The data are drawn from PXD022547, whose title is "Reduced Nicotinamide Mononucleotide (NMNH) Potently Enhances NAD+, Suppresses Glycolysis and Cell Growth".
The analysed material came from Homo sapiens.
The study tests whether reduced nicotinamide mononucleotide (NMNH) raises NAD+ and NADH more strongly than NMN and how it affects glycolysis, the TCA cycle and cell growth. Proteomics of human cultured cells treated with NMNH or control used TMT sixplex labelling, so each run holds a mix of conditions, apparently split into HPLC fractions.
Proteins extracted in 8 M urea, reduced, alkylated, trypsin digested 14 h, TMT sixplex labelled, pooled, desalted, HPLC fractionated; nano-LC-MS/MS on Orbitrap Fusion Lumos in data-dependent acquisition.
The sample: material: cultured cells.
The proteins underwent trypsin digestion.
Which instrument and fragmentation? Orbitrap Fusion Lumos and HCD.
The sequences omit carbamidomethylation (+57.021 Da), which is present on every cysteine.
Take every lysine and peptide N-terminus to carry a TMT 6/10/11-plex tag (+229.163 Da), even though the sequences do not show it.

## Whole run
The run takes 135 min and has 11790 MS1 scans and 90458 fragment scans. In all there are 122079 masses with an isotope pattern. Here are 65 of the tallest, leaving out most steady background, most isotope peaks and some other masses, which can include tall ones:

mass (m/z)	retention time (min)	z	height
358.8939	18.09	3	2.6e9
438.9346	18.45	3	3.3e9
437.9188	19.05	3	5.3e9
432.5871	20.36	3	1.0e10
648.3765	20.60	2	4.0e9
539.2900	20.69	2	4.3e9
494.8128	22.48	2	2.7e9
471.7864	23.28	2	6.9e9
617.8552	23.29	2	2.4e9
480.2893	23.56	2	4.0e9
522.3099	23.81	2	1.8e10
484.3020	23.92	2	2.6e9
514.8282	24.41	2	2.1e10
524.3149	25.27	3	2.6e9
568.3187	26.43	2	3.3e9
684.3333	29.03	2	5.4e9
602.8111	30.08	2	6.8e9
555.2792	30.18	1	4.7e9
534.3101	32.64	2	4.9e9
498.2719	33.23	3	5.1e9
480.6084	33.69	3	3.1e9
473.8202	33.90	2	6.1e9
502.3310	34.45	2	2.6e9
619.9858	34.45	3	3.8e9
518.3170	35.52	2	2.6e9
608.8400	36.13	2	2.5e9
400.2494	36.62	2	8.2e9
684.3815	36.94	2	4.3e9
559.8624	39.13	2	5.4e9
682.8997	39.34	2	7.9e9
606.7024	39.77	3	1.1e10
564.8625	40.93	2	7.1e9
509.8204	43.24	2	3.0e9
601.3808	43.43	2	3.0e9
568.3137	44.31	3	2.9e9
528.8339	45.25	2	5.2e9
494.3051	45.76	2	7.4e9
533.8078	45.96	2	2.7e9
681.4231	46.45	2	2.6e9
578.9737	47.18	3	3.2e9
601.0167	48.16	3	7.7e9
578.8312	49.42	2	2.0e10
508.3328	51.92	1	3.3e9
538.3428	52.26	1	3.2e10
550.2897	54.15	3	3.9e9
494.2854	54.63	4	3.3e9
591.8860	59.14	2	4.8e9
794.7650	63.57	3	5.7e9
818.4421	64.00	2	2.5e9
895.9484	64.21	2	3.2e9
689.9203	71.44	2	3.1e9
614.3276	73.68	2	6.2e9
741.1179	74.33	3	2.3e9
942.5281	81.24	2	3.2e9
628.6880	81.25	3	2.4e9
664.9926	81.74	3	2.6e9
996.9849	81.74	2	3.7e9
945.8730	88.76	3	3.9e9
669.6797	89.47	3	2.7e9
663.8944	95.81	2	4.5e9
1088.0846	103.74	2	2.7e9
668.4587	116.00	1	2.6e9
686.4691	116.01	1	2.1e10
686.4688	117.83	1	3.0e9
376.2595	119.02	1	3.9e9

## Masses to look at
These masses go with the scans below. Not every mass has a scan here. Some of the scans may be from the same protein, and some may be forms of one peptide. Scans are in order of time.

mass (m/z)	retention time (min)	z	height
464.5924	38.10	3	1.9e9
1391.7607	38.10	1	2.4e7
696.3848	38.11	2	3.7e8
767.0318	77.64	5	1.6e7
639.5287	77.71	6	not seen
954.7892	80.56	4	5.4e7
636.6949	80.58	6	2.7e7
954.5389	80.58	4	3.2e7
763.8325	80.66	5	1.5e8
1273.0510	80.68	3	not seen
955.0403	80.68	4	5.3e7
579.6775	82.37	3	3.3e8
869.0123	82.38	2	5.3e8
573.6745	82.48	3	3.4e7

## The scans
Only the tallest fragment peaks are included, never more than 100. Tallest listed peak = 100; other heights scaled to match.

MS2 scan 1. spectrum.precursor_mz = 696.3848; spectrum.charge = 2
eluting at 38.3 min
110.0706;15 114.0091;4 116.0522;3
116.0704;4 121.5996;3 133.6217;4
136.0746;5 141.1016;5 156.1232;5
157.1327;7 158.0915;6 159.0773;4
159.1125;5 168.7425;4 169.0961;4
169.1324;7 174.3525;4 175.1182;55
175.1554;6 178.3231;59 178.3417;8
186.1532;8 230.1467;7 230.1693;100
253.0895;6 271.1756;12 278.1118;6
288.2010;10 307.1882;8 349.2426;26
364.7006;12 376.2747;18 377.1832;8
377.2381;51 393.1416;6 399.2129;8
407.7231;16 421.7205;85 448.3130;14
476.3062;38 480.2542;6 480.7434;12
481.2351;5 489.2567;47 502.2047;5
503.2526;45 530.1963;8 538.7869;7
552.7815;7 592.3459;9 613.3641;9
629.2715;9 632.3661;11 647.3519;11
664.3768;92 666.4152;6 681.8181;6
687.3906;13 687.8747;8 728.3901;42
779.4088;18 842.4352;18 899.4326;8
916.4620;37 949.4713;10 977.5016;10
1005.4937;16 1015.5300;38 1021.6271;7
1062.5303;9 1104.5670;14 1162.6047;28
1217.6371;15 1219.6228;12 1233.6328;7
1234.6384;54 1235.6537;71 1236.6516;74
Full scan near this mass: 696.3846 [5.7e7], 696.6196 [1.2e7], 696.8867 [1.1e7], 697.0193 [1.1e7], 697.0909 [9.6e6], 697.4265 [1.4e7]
What each peak is:
110.0706  imm(H)
136.0746  imm(Y)
158.0915  y(1)-NH3+
175.1182  y(1)+
230.1693  tag ion
271.1756  y(2)-NH3+
278.1118  NY internal
288.2010  y(2)+
349.2426  a(1)+
364.7006  b(4)++
377.1832  NYV internal
377.2381  b(1)+
393.1416  DNY internal
421.7205  b(5)++
448.3130  a(2)+
476.3062  b(2)+
503.2526  b(6)++
530.1963  HDNY internal
552.7815  b(7)++
613.3641  b(3)+
647.3519  y(5)-NH3+
664.3768  y(5)+
687.8747  precursor-NH3++
728.3901  b(4)+
779.4088  y(6)+
842.4352  b(5)+
899.4326  y(7)-NH3+
916.4620  y(7)+
977.5016  a(6)+
1005.4937  b(6)+
1015.5300  y(8)+
1104.5670  b(7)+
Suggested sequence: FVHDNYVIR - 99%

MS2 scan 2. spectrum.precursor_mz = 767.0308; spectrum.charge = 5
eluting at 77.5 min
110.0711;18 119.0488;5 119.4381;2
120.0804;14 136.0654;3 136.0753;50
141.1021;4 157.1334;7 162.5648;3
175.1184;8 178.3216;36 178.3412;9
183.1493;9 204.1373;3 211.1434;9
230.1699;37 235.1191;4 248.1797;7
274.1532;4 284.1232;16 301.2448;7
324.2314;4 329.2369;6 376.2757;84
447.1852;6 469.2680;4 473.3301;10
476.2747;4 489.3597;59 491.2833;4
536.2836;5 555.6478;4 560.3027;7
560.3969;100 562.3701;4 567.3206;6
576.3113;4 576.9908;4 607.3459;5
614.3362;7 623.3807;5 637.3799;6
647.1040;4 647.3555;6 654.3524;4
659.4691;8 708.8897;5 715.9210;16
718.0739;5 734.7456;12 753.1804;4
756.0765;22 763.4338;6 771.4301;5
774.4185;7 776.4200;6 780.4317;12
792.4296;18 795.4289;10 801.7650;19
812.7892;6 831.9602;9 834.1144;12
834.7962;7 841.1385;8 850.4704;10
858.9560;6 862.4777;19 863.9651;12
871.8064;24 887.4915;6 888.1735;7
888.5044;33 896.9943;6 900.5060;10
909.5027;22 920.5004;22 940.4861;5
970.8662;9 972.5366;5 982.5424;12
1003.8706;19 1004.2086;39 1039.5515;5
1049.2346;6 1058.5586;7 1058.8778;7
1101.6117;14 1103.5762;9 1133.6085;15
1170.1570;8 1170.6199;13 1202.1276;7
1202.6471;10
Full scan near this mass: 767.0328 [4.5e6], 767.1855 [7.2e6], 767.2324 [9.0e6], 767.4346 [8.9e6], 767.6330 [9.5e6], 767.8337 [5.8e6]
What each peak is:
110.0711  imm(H)
136.0753  imm(Y)
183.1493  LP-CO internal
211.1434  LP internal
230.1699  tag ion
235.1191  HP internal
284.1232  PAD internal
301.2448  a(1)+
329.2369  b(1)+
376.2757  y(1)+
447.1852  PADY internal
476.2747  b(2)+
489.3597  y(2)+
560.3969  y(3)+
576.3113  b(11)+++
607.3459  PIIPAD internal
659.4691  y(4)+
756.0765  b(16)+++
763.4338  precursor-H2O^5
795.4289  b(10)++
801.7650  b(17)+++
834.1144  b(18)+++
863.9651  b(11)++
871.8064  b(19)+++
888.5044  y(14)-H2O++
909.5027  b(20)+++
920.5004  b(12)++
1003.8706  b(23)+++
1004.2086  b(23)+++ iso1
1103.5762  b(8)+
1133.6085  b(16)++
1202.1276  b(17)++
Suggested sequence: VM[+15.9949]IGENVDEKHLPTLDHPIIPADYVAIK - 99%

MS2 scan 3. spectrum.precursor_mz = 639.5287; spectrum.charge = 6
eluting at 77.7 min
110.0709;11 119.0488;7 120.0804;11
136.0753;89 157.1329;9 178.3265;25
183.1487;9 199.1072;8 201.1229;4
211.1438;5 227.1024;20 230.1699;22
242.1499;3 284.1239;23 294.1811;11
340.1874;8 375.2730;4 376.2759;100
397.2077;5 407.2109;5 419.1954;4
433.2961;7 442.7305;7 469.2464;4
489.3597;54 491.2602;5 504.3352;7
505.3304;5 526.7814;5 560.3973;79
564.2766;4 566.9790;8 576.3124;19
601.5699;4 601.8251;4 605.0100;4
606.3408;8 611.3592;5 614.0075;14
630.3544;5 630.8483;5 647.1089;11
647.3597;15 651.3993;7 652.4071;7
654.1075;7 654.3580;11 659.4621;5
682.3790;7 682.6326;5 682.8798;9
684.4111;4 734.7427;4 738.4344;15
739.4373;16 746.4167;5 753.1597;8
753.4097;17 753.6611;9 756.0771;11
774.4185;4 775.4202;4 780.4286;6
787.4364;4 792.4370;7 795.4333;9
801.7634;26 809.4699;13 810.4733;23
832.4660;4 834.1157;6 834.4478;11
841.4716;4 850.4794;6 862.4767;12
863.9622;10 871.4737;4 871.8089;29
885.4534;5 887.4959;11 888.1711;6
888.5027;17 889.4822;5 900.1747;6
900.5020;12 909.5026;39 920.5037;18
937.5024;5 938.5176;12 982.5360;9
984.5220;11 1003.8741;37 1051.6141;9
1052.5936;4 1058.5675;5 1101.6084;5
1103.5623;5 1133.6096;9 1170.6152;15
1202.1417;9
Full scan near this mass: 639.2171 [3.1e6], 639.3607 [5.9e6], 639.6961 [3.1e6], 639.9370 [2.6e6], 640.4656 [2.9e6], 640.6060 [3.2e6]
What each peak is:
110.0709  imm(H)
136.0753  imm(Y)
183.1487  LP-CO internal
199.1072  PT internal
211.1438  LP internal
230.1699  tag ion
284.1239  PAD internal
376.2759  y(1)+
397.2077  IPAD internal
489.3597  y(2)+
560.3973  y(3)+
564.2766  PTLDH internal
576.3124  b(11)+++
614.0075  b(12)+++
659.4621  y(4)+
756.0771  b(16)+++
775.4202  b(5)+
795.4333  b(10)++
801.7634  b(17)+++
832.4660  y(13)-NH3++
834.1157  b(18)+++
834.4478  b(18)+++ iso1
863.9622  b(11)++
871.8089  b(19)+++
909.5026  b(20)+++
920.5037  b(12)++
1003.8741  b(23)+++
1103.5623  b(8)+
1133.6096  b(16)++
1202.1417  b(17)++
Suggested sequence: VM[+15.9949]IGENVDEKHLPTLDHPIIPADYVAIK as its M+1 isotope - 99%

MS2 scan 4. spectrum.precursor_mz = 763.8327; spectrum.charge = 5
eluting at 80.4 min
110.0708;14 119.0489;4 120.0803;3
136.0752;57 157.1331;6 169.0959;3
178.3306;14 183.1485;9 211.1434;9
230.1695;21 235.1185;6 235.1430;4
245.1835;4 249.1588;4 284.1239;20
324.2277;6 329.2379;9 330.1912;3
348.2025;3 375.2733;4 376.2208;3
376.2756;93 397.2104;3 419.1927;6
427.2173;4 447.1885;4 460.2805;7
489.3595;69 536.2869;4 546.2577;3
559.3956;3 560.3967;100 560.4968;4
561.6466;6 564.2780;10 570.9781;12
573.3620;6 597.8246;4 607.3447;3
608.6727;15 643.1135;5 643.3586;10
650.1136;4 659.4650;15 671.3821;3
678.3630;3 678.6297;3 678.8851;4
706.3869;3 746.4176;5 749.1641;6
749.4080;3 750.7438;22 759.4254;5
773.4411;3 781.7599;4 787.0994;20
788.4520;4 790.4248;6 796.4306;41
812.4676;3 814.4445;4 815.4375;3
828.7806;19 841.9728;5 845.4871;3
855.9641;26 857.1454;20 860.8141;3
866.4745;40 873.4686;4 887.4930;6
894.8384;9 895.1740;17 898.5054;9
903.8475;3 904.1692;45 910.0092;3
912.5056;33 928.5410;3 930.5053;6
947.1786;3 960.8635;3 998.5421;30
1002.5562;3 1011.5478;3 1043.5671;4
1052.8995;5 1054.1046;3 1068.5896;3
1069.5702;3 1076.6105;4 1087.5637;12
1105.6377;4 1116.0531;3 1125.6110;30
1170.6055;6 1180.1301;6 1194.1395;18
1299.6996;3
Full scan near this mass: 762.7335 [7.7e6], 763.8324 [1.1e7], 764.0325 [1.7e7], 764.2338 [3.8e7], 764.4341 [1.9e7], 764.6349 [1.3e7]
Relative to scan 2, the neutral mass is about 15.99 Da lighter. Recurring here: scan 2's b(1)+, y(1)+, y(2)+, y(3)+ and y(4)+. Moved by the same mass, divided by the ion's charge: that scan's b(2)+ to 460.2805, b(8)+ to 1087.5637, b(11)++ to 855.9641, b(11)+++ to 570.9781, b(12)++ to 912.5056.
What each peak is:
110.0708  imm(H)
136.0752  imm(Y)
169.0959  PA internal
183.1485  LP-CO internal
211.1434  LP internal
230.1695  tag ion
235.1185  HP internal
245.1835  y(2)++
284.1239  PAD internal
324.2277  PII internal
329.2379  b(1)+
348.2025  HLP internal
376.2756  y(1)+
397.2104  IPAD internal
427.2173  PTLD internal
447.1885  PADY internal
460.2805  b(2)+
489.3595  y(2)+
546.2577  PADYV internal
560.3967  y(3)+
564.2780  PTLDH internal
570.9781  b(11)+++
573.3620  b(3)+
607.3447  PIIPAD internal
608.6727  b(12)+++
659.4650  y(4)+
750.7438  b(16)+++
759.4254  b(5)+
796.4306  b(17)+++
828.7806  b(18)+++
855.9641  b(11)++
866.4745  b(19)+++
873.4686  b(6)+
904.1692  b(20)+++
912.5056  b(12)++
998.5421  b(23)+++
1002.5562  b(14)-H2O++
1011.5478  b(14)++
1052.8995  b(24)+++
1087.5637  b(8)+
1105.6377  y(8)+
1125.6110  b(16)++
1194.1395  b(17)++
Suggested sequence: VMIGENVDEKHLPTLDHPIIPADYVAIK - 99%

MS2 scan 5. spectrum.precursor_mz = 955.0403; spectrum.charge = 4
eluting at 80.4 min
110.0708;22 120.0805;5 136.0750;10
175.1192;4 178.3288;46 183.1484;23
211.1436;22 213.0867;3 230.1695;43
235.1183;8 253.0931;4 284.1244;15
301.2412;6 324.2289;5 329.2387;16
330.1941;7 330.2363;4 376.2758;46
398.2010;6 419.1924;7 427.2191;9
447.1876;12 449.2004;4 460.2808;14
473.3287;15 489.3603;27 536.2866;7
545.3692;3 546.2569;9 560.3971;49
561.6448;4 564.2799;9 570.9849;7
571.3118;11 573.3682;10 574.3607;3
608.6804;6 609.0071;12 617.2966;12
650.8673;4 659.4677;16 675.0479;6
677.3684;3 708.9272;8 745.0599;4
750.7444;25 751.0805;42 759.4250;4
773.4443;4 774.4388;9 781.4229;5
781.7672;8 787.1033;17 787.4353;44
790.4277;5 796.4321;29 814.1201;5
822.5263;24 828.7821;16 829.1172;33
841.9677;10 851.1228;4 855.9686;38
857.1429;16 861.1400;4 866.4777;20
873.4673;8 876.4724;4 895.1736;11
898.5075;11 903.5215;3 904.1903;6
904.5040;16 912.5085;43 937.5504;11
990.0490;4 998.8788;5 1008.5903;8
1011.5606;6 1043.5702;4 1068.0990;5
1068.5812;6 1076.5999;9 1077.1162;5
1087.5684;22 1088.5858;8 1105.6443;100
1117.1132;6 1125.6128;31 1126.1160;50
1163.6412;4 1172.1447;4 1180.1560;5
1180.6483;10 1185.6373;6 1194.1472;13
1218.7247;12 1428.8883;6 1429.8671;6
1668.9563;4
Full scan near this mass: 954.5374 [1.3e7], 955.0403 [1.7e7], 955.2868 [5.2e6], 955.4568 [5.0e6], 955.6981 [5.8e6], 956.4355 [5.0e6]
What each peak is:
110.0708  imm(H)
136.0750  imm(Y)
183.1484  LP-CO internal
211.1436  LP internal
230.1695  tag ion
235.1183  HP internal
253.0931  DH internal
284.1244  PAD internal
301.2412  a(1)+
324.2289  PII internal
329.2387  b(1)+
330.2363  y(4)++
376.2758  y(1)+
427.2191  PTLD internal
447.1876  PADY internal
449.2004  ADYV internal
460.2808  b(2)+
489.3603  y(2)+
545.3692  a(3)+
546.2569  PADYV internal
560.3971  y(3)+
564.2799  PTLDH internal
570.9849  b(11)+++
573.3682  b(3)+
608.6804  b(12)+++
617.2966  PADYVA internal
659.4677  y(4)+
750.7444  b(16)+++
751.0805  b(16)+++ iso1
759.4250  b(5)+
787.4353  b(10)++
796.4321  b(17)+++
822.5263  y(5)+
828.7821  b(18)+++
829.1172  b(18)+++ iso1
855.9686  b(11)++
866.4777  b(19)+++
873.4673  b(6)+
912.5085  b(12)++
937.5504  y(6)+
1008.5903  y(7)+
1011.5606  b(14)++
1068.0990  b(15)++
1087.5684  b(8)+
1105.6443  y(8)+
1117.1132  b(16)-NH3++
1125.6128  b(16)++
1126.1160  b(16)++ iso1
1185.6373  b(17)-NH3++
1194.1472  b(17)++
1218.7247  y(9)+
Suggested sequence: VMIGENVDEKHLPTLDHPIIPADYVAIK as its M+2 isotope - 99%

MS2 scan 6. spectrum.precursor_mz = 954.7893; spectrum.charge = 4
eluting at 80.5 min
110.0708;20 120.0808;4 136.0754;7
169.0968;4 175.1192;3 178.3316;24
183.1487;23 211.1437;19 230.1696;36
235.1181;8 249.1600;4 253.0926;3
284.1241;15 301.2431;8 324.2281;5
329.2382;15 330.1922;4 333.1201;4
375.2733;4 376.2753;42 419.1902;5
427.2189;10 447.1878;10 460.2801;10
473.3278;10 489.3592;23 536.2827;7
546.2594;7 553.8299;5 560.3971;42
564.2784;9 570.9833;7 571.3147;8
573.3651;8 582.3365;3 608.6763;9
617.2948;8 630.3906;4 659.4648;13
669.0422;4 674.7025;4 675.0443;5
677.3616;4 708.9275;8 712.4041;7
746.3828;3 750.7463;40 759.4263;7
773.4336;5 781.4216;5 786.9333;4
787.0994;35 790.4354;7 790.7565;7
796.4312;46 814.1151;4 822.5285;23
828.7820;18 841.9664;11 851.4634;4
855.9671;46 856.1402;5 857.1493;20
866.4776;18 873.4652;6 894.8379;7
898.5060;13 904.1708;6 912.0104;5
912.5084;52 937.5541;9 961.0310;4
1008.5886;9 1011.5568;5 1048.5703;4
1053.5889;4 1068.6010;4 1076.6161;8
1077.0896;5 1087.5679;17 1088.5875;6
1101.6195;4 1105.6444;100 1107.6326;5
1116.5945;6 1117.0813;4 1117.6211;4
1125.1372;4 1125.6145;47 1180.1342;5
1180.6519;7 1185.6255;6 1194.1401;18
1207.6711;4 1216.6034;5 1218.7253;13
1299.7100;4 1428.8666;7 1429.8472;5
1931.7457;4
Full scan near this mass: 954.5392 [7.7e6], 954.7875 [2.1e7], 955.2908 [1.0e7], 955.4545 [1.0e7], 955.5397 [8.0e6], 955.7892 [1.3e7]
What each peak is:
110.0708  imm(H)
136.0754  imm(Y)
169.0968  PA internal
183.1487  LP-CO internal
211.1437  LP internal
230.1696  tag ion
235.1181  HP internal
253.0926  DH internal
284.1241  PAD internal
301.2431  a(1)+
324.2281  PII internal
329.2382  b(1)+
376.2753  y(1)+
427.2189  PTLD internal
447.1878  PADY internal
460.2801  b(2)+
489.3592  y(2)+
546.2594  PADYV internal
560.3971  y(3)+
564.2784  PTLDH internal
570.9833  b(11)+++
571.3147  b(11)+++ iso1
573.3651  b(3)+
608.6763  b(12)+++
617.2948  PADYVA internal
630.3906  b(4)+
659.4648  y(4)+
674.7025  b(14)+++
712.4041  b(15)+++
750.7463  b(16)+++
759.4263  b(5)+
796.4312  b(17)+++
822.5285  y(5)+
828.7820  b(18)+++
855.9671  b(11)++
866.4776  b(19)+++
873.4652  b(6)+
904.1708  b(20)+++
912.5084  b(12)++
937.5541  y(6)+
961.0310  b(13)++
1008.5886  y(7)+
1011.5568  b(14)++
1087.5679  b(8)+
1105.6444  y(8)+
1125.6145  b(16)++
1185.6255  b(17)-NH3++
1194.1401  b(17)++
1216.6034  b(9)+
1218.7253  y(9)+
1428.8666  y(11)+
Suggested sequence: VMIGENVDEKHLPTLDHPIIPADYVAIK as its M+1 isotope - 99%

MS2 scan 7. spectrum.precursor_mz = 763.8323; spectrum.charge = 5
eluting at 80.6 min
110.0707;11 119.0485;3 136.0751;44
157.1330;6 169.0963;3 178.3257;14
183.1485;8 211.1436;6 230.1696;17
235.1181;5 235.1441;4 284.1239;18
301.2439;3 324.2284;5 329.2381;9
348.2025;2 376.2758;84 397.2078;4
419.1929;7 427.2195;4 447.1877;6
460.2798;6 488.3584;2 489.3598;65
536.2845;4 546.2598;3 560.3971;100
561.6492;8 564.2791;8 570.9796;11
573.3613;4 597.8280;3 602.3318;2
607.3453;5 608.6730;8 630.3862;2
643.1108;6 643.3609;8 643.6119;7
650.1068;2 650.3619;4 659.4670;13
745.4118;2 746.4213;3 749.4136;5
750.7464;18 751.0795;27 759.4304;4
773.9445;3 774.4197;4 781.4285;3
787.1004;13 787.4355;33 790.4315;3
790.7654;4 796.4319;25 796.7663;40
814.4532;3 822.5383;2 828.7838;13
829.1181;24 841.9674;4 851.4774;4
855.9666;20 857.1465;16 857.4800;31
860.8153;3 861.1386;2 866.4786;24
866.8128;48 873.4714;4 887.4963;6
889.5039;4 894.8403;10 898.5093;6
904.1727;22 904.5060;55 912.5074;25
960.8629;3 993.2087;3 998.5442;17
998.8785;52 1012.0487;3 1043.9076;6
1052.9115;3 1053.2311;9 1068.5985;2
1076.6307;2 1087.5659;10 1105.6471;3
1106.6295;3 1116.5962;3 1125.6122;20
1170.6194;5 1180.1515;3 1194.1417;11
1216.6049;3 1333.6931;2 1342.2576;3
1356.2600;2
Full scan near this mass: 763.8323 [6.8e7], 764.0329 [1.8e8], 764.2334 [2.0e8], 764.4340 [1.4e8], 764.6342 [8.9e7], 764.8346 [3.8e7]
The same precursor as scan 4 and at about the same time. Recurring here: scan 4's b(19)+++, b(20)+++, b(23)+++, y(1)+, y(2)+, y(3)+, y(4)+ and y(8)+.
What each peak is:
110.0707  imm(H)
136.0751  imm(Y)
169.0963  PA internal
183.1485  LP-CO internal
211.1436  LP internal
230.1696  tag ion
235.1181  HP internal
284.1239  PAD internal
301.2439  a(1)+
324.2284  PII internal
329.2381  b(1)+
348.2025  HLP internal
376.2758  y(1)+
397.2078  IPAD internal
427.2195  PTLD internal
447.1877  PADY internal
460.2798  b(2)+
489.3598  y(2)+
546.2598  PADYV internal
560.3971  y(3)+
564.2791  PTLDH internal
570.9796  b(11)+++
573.3613  b(3)+
602.3318  DEK internal
607.3453  PIIPAD internal
608.6730  b(12)+++
630.3862  b(4)+
659.4670  y(4)+
750.7464  b(16)+++
751.0795  b(16)+++ iso1
759.4304  b(5)+
787.4355  b(10)++
796.4319  b(17)+++
796.7663  b(17)+++ iso1
828.7838  b(18)+++
829.1181  b(18)+++ iso1
855.9666  b(11)++
866.4786  b(19)+++
866.8128  b(19)+++ iso1
873.4714  b(6)+
904.1727  b(20)+++
904.5060  b(20)+++ iso1
912.5074  b(12)++
998.5442  b(23)+++
998.8785  b(23)+++ iso1
1087.5659  b(8)+
1105.6471  y(8)+
1125.6122  b(16)++
1194.1417  b(17)++
1216.6049  b(9)+
Suggested sequence: VMIGENVDEKHLPTLDHPIIPADYVAIK - 99%

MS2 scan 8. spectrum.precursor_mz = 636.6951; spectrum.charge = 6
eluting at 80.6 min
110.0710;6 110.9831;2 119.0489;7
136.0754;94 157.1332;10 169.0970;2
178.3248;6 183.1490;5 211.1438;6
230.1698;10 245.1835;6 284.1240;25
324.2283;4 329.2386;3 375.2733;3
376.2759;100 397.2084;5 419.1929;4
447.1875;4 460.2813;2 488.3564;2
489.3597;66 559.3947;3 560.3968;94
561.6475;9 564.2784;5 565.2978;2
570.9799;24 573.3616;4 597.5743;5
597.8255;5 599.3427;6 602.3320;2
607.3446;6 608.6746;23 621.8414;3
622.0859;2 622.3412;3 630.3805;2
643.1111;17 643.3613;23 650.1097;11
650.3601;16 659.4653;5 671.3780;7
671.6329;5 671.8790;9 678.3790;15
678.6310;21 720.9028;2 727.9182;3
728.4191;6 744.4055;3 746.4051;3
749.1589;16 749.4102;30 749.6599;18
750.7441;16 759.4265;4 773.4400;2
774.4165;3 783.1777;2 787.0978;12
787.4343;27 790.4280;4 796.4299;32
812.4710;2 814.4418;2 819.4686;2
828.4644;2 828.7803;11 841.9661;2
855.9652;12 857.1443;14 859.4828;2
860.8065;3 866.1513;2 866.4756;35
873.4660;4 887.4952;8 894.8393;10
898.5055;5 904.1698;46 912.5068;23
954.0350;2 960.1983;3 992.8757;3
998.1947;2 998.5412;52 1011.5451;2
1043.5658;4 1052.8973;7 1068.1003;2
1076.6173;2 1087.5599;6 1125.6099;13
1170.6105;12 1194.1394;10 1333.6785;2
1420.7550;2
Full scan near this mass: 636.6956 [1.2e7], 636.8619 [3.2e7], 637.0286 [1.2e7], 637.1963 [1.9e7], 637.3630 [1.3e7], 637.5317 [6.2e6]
Same neutral mass as scan 4, in a different charge state and at about the same time. Shared peaks include scan 4's b(20)+++, b(23)+++, b(24)+++, y(1)+, y(2)+, y(2)++, y(3)+ and y(4)+.
What each peak is:
110.0710  imm(H)
136.0754  imm(Y)
169.0970  PA internal
183.1490  LP-CO internal
211.1438  LP internal
230.1698  tag ion
245.1835  y(2)++
284.1240  PAD internal
324.2283  PII internal
329.2386  b(1)+
376.2759  y(1)+
397.2084  IPAD internal
447.1875  PADY internal
460.2813  b(2)+
489.3597  y(2)+
560.3968  y(3)+
564.2784  PTLDH internal
570.9799  b(11)+++
573.3616  b(3)+
602.3320  DEK internal
607.3446  PIIPAD internal
608.6746  b(12)+++
630.3805  b(4)+
659.4653  y(4)+
750.7441  b(16)+++
759.4265  b(5)+
787.4343  b(10)++
796.4299  b(17)+++
828.7803  b(18)+++
855.9652  b(11)++
866.4756  b(19)+++
873.4660  b(6)+
904.1698  b(20)+++
912.5068  b(12)++
960.1983  b(22)+++
998.5412  b(23)+++
1052.8973  b(24)+++
1068.1003  b(15)++
1087.5599  b(8)+
1125.6099  b(16)++
1194.1394  b(17)++
Suggested sequence: VMIGENVDEKHLPTLDHPIIPADYVAIK - 99%

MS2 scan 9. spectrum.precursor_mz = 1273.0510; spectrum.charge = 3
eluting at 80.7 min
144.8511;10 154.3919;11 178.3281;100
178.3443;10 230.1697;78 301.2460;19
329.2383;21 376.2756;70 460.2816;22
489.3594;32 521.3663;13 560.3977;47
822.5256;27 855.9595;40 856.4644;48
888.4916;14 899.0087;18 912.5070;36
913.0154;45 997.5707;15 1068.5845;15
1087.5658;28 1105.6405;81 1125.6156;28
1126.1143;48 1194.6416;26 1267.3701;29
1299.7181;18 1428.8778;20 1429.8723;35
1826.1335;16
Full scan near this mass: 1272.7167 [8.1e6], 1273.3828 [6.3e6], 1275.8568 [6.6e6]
What each peak is:
230.1697  tag ion
301.2460  a(1)+
329.2383  b(1)+
376.2756  y(1)+
460.2816  b(2)+
489.3594  y(2)+
560.3977  y(3)+
822.5256  y(5)+
855.9595  b(11)++
856.4644  b(11)++ iso1
912.5070  b(12)++
913.0154  b(12)++ iso1
1087.5658  b(8)+
1105.6405  y(8)+
1125.6156  b(16)++
1126.1143  b(16)++ iso1
1428.8778  y(11)+
1429.8723  y(11)+ iso1
Suggested sequence: VMIGENVDEKHLPTLDHPIIPADYVAIK as its M+2 isotope - 90%

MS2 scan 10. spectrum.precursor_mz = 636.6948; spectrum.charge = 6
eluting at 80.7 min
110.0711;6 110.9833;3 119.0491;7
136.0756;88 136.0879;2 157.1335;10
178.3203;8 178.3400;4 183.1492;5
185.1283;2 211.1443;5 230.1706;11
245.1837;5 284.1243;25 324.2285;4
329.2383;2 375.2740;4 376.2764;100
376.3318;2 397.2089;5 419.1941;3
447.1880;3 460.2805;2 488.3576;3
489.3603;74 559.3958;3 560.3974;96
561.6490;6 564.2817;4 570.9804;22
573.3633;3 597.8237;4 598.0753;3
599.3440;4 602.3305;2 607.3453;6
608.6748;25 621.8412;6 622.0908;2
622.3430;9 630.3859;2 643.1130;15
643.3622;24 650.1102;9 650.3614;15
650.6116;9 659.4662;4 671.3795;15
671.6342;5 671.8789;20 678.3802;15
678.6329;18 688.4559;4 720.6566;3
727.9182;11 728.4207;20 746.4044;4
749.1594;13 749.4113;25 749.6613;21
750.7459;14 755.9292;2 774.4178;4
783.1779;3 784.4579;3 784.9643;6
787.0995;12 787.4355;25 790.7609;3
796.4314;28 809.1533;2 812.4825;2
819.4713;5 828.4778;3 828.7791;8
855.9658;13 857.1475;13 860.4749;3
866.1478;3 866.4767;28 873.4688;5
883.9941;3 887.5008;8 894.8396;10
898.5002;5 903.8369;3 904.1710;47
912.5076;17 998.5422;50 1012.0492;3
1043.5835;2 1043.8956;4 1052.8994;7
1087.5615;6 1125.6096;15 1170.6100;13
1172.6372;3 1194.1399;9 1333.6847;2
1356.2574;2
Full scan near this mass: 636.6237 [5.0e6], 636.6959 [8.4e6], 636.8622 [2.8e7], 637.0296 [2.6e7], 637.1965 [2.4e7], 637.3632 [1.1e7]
Same neutral mass as scan 7, at another charge and at about the same time. Recurring here: that scan's b(18)+++, b(19)+++, b(20)+++, b(23)+++, y(1)+, y(2)+, y(3)+ and y(4)+.
What each peak is:
110.0711  imm(H)
136.0756  imm(Y)
157.1335  AI-CO internal
183.1492  LP-CO internal
185.1283  AI internal
211.1443  LP internal
230.1706  tag ion
245.1837  y(2)++
284.1243  PAD internal
324.2285  PII internal
329.2383  b(1)+
376.2764  y(1)+
397.2089  IPAD internal
447.1880  PADY internal
460.2805  b(2)+
489.3603  y(2)+
560.3974  y(3)+
564.2817  PTLDH internal
570.9804  b(11)+++
573.3633  b(3)+
602.3305  DEK internal
607.3453  PIIPAD internal
608.6748  b(12)+++
630.3859  b(4)+
659.4662  y(4)+
750.7459  b(16)+++
787.4355  b(10)++
796.4314  b(17)+++
828.7791  b(18)+++
855.9658  b(11)++
866.4767  b(19)+++
873.4688  b(6)+
904.1710  b(20)+++
912.5076  b(12)++
998.5422  b(23)+++
1052.8994  b(24)+++
1087.5615  b(8)+
1125.6096  b(16)++
1194.1399  b(17)++
Suggested sequence: VMIGENVDEKHLPTLDHPIIPADYVAIK - 99%

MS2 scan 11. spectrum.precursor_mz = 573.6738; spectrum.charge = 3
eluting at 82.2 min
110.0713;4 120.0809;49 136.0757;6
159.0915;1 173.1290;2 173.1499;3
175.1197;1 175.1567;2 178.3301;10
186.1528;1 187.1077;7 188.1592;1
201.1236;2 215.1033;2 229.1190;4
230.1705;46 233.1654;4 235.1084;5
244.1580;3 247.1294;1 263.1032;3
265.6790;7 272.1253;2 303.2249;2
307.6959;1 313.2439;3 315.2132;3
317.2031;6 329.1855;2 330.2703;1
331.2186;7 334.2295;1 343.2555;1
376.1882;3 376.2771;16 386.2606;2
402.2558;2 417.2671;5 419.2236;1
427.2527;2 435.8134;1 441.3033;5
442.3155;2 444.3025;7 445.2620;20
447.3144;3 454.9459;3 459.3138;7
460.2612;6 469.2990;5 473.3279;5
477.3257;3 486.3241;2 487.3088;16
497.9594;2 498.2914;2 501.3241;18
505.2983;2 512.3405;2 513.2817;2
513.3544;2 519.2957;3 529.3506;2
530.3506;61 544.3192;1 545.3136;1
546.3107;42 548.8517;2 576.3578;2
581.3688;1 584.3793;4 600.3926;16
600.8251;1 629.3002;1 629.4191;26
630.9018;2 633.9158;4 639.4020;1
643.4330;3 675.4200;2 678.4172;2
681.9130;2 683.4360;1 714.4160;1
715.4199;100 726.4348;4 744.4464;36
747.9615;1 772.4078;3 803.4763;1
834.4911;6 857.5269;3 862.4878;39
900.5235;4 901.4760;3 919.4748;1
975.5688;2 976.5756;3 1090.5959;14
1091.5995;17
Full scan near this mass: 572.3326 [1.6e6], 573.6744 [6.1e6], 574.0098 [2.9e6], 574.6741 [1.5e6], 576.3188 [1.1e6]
What each peak is:
120.0809  imm(F)
187.1077  VD-CO internal
201.1236  ID-CO internal
215.1033  VD internal
229.1190  ID internal
230.1705  tag ion
235.1084  DF-CO internal
263.1032  DF internal
265.6790  y(3)++
272.1253  GVD internal
303.2249  a(1)+
315.2132  y(4)++
331.2186  b(1)+
376.1882  DFI internal
376.2771  y(1)+
441.3033  y(2)-H2O+
444.3025  b(2)+
459.3138  y(2)+
473.3279  a(3)+
501.3241  b(3)+
512.3405  y(3)-H2O+
530.3506  y(3)+
600.3926  b(4)+
629.4191  y(4)+
715.4199  b(5)+
726.4348  y(5)-H2O+
744.4464  y(5)+
834.4911  a(6)+
857.5269  y(6)+
862.4878  b(6)+
975.5688  b(7)+
976.5756  b(7)+ iso1
1090.5959  b(8)+
1091.5995  b(8)+ iso1
Suggested sequence: TLGVDFIDVAT[-18.0106]K - 90%

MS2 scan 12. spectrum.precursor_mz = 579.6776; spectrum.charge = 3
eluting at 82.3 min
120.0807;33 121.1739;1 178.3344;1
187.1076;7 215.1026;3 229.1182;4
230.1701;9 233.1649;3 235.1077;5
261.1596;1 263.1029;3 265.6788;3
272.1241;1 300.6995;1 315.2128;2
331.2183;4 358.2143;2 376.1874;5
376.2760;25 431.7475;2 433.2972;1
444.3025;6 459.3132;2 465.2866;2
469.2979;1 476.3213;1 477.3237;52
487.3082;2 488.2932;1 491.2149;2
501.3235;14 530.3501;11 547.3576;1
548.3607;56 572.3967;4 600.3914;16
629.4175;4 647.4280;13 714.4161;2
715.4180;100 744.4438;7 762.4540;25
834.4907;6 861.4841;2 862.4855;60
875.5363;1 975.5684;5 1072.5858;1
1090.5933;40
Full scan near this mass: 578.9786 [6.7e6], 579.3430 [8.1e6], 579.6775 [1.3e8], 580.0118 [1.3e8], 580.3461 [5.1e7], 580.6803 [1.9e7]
Against scan 11, this peptide measures about 18.01 Da heavier. The peaks in common include that scan's b(2)+, b(3)+, b(4)+, b(5)+, b(6)+, b(7)+, b(8)+ and y(1)+. Moved by the same mass: that scan's y(2)+ to 477.3237, y(3)+ to 548.3607, y(4)+ to 647.4280, y(5)+ to 762.4540, y(6)+ to 875.5363.
What each peak is:
120.0807  imm(F)
187.1076  VD-CO internal
215.1026  VD internal
229.1182  ID internal
230.1701  tag ion
233.1649  FI-CO internal
235.1077  DF-CO internal
261.1596  FI internal
263.1029  DF internal
265.6788  y(3)-H2O++
272.1241  GVD internal
315.2128  y(4)-H2O++
331.2183  b(1)+
376.1874  DFI internal
376.2760  y(1)+
444.3025  b(2)+
459.3132  y(2)-H2O+
477.3237  y(2)+
491.2149  DFID internal
501.3235  b(3)+
530.3501  y(3)-H2O+
548.3607  y(3)+
572.3967  a(4)+
600.3914  b(4)+
629.4175  y(4)-H2O+
647.4280  y(4)+
715.4180  b(5)+
744.4438  y(5)-H2O+
762.4540  y(5)+
834.4907  a(6)+
862.4855  b(6)+
875.5363  y(6)+
975.5684  b(7)+
1072.5858  b(8)-H2O+
1090.5933  b(8)+
Suggested sequence: TLGVDFIDVATK - 99%

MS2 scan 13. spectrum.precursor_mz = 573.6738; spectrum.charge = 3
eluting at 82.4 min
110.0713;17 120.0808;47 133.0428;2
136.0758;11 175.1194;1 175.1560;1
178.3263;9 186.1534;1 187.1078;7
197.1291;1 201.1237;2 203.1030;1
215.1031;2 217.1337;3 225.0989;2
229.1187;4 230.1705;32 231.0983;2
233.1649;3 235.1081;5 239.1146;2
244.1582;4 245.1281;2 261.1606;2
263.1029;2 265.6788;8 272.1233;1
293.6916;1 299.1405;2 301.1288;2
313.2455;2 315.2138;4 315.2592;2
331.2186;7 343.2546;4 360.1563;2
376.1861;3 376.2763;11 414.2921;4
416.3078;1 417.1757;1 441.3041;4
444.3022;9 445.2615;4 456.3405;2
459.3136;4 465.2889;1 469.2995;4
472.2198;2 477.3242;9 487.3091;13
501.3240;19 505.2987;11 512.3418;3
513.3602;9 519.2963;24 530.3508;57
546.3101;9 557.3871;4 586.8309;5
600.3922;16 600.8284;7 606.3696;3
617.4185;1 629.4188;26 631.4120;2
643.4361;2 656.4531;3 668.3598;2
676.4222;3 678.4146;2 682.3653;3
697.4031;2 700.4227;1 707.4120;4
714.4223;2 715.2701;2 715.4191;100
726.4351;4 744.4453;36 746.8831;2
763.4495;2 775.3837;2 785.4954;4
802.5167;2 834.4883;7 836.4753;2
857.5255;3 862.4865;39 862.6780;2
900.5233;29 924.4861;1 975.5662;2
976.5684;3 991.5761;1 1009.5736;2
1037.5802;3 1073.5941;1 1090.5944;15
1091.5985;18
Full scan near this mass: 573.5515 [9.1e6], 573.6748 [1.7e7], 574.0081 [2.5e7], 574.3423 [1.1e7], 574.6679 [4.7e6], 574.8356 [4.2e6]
The same precursor as scan 11 and at about the same time. The peaks in common include scan 11's y(1)+, y(2)+, y(3)+, y(3)++, y(4)+, y(4)++, y(5)+ and y(6)+.
What each peak is:
120.0808  imm(F)
187.1078  VD-CO internal
201.1237  ID-CO internal
215.1031  VD internal
229.1187  ID internal
230.1705  tag ion
233.1649  FI-CO internal
235.1081  DF-CO internal
261.1606  FI internal
263.1029  DF internal
265.6788  y(3)++
272.1233  GVD internal
315.2138  y(4)++
331.2186  b(1)+
376.1861  DFI internal
376.2763  y(1)+
416.3078  a(2)+
441.3041  y(2)-H2O+
444.3022  b(2)+
459.3136  y(2)+
501.3240  b(3)+
512.3418  y(3)-H2O+
530.3508  y(3)+
600.3922  b(4)+
629.4188  y(4)+
697.4031  b(5)-H2O+
715.4191  b(5)+
726.4351  y(5)-H2O+
744.4453  y(5)+
834.4883  a(6)+
857.5255  y(6)+
862.4865  b(6)+
975.5662  b(7)+
1090.5944  b(8)+
1091.5985  b(8)+ iso1
Suggested sequence: TLGVDFIDVAT[-18.0106]K - 90%

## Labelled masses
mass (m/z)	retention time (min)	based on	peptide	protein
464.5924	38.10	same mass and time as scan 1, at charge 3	FVHDNYVIR	CPS1
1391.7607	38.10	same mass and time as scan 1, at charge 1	FVHDNYVIR	CPS1
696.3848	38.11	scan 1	FVHDNYVIR	CPS1
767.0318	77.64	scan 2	VM[+15.9949]IGENVDEKHLPTLDHPIIPADYVAIK	CPS1
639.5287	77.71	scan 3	VM[+15.9949]IGENVDEKHLPTLDHPIIPADYVAIK as its M+1 isotope	CPS1
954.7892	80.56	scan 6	VMIGENVDEKHLPTLDHPIIPADYVAIK as its M+1 isotope	CPS1
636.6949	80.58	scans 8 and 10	VMIGENVDEKHLPTLDHPIIPADYVAIK	CPS1
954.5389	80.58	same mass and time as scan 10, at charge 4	VMIGENVDEKHLPTLDHPIIPADYVAIK	CPS1
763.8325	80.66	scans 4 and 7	VMIGENVDEKHLPTLDHPIIPADYVAIK	CPS1
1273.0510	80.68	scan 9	VMIGENVDEKHLPTLDHPIIPADYVAIK as its M+2 isotope	CPS1
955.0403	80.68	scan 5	VMIGENVDEKHLPTLDHPIIPADYVAIK as its M+2 isotope	CPS1
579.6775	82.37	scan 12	TLGVDFIDVATK	CPS1
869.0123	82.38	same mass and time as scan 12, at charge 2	TLGVDFIDVATK	CPS1
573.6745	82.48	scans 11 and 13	TLGVDFIDVAT[-18.0106]K	CPS1

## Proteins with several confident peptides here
- Scans 1, 2, 3, 4, 5, 6, 7, 8, 9, 10, 11, 12 and 13: 3 peptides of Carbamoyl-phosphate synthase [ammonia], mitochondrial (CPS1, P31327). These scans cover residues 1270-1309 and 1445-1453 of its 1500 residues.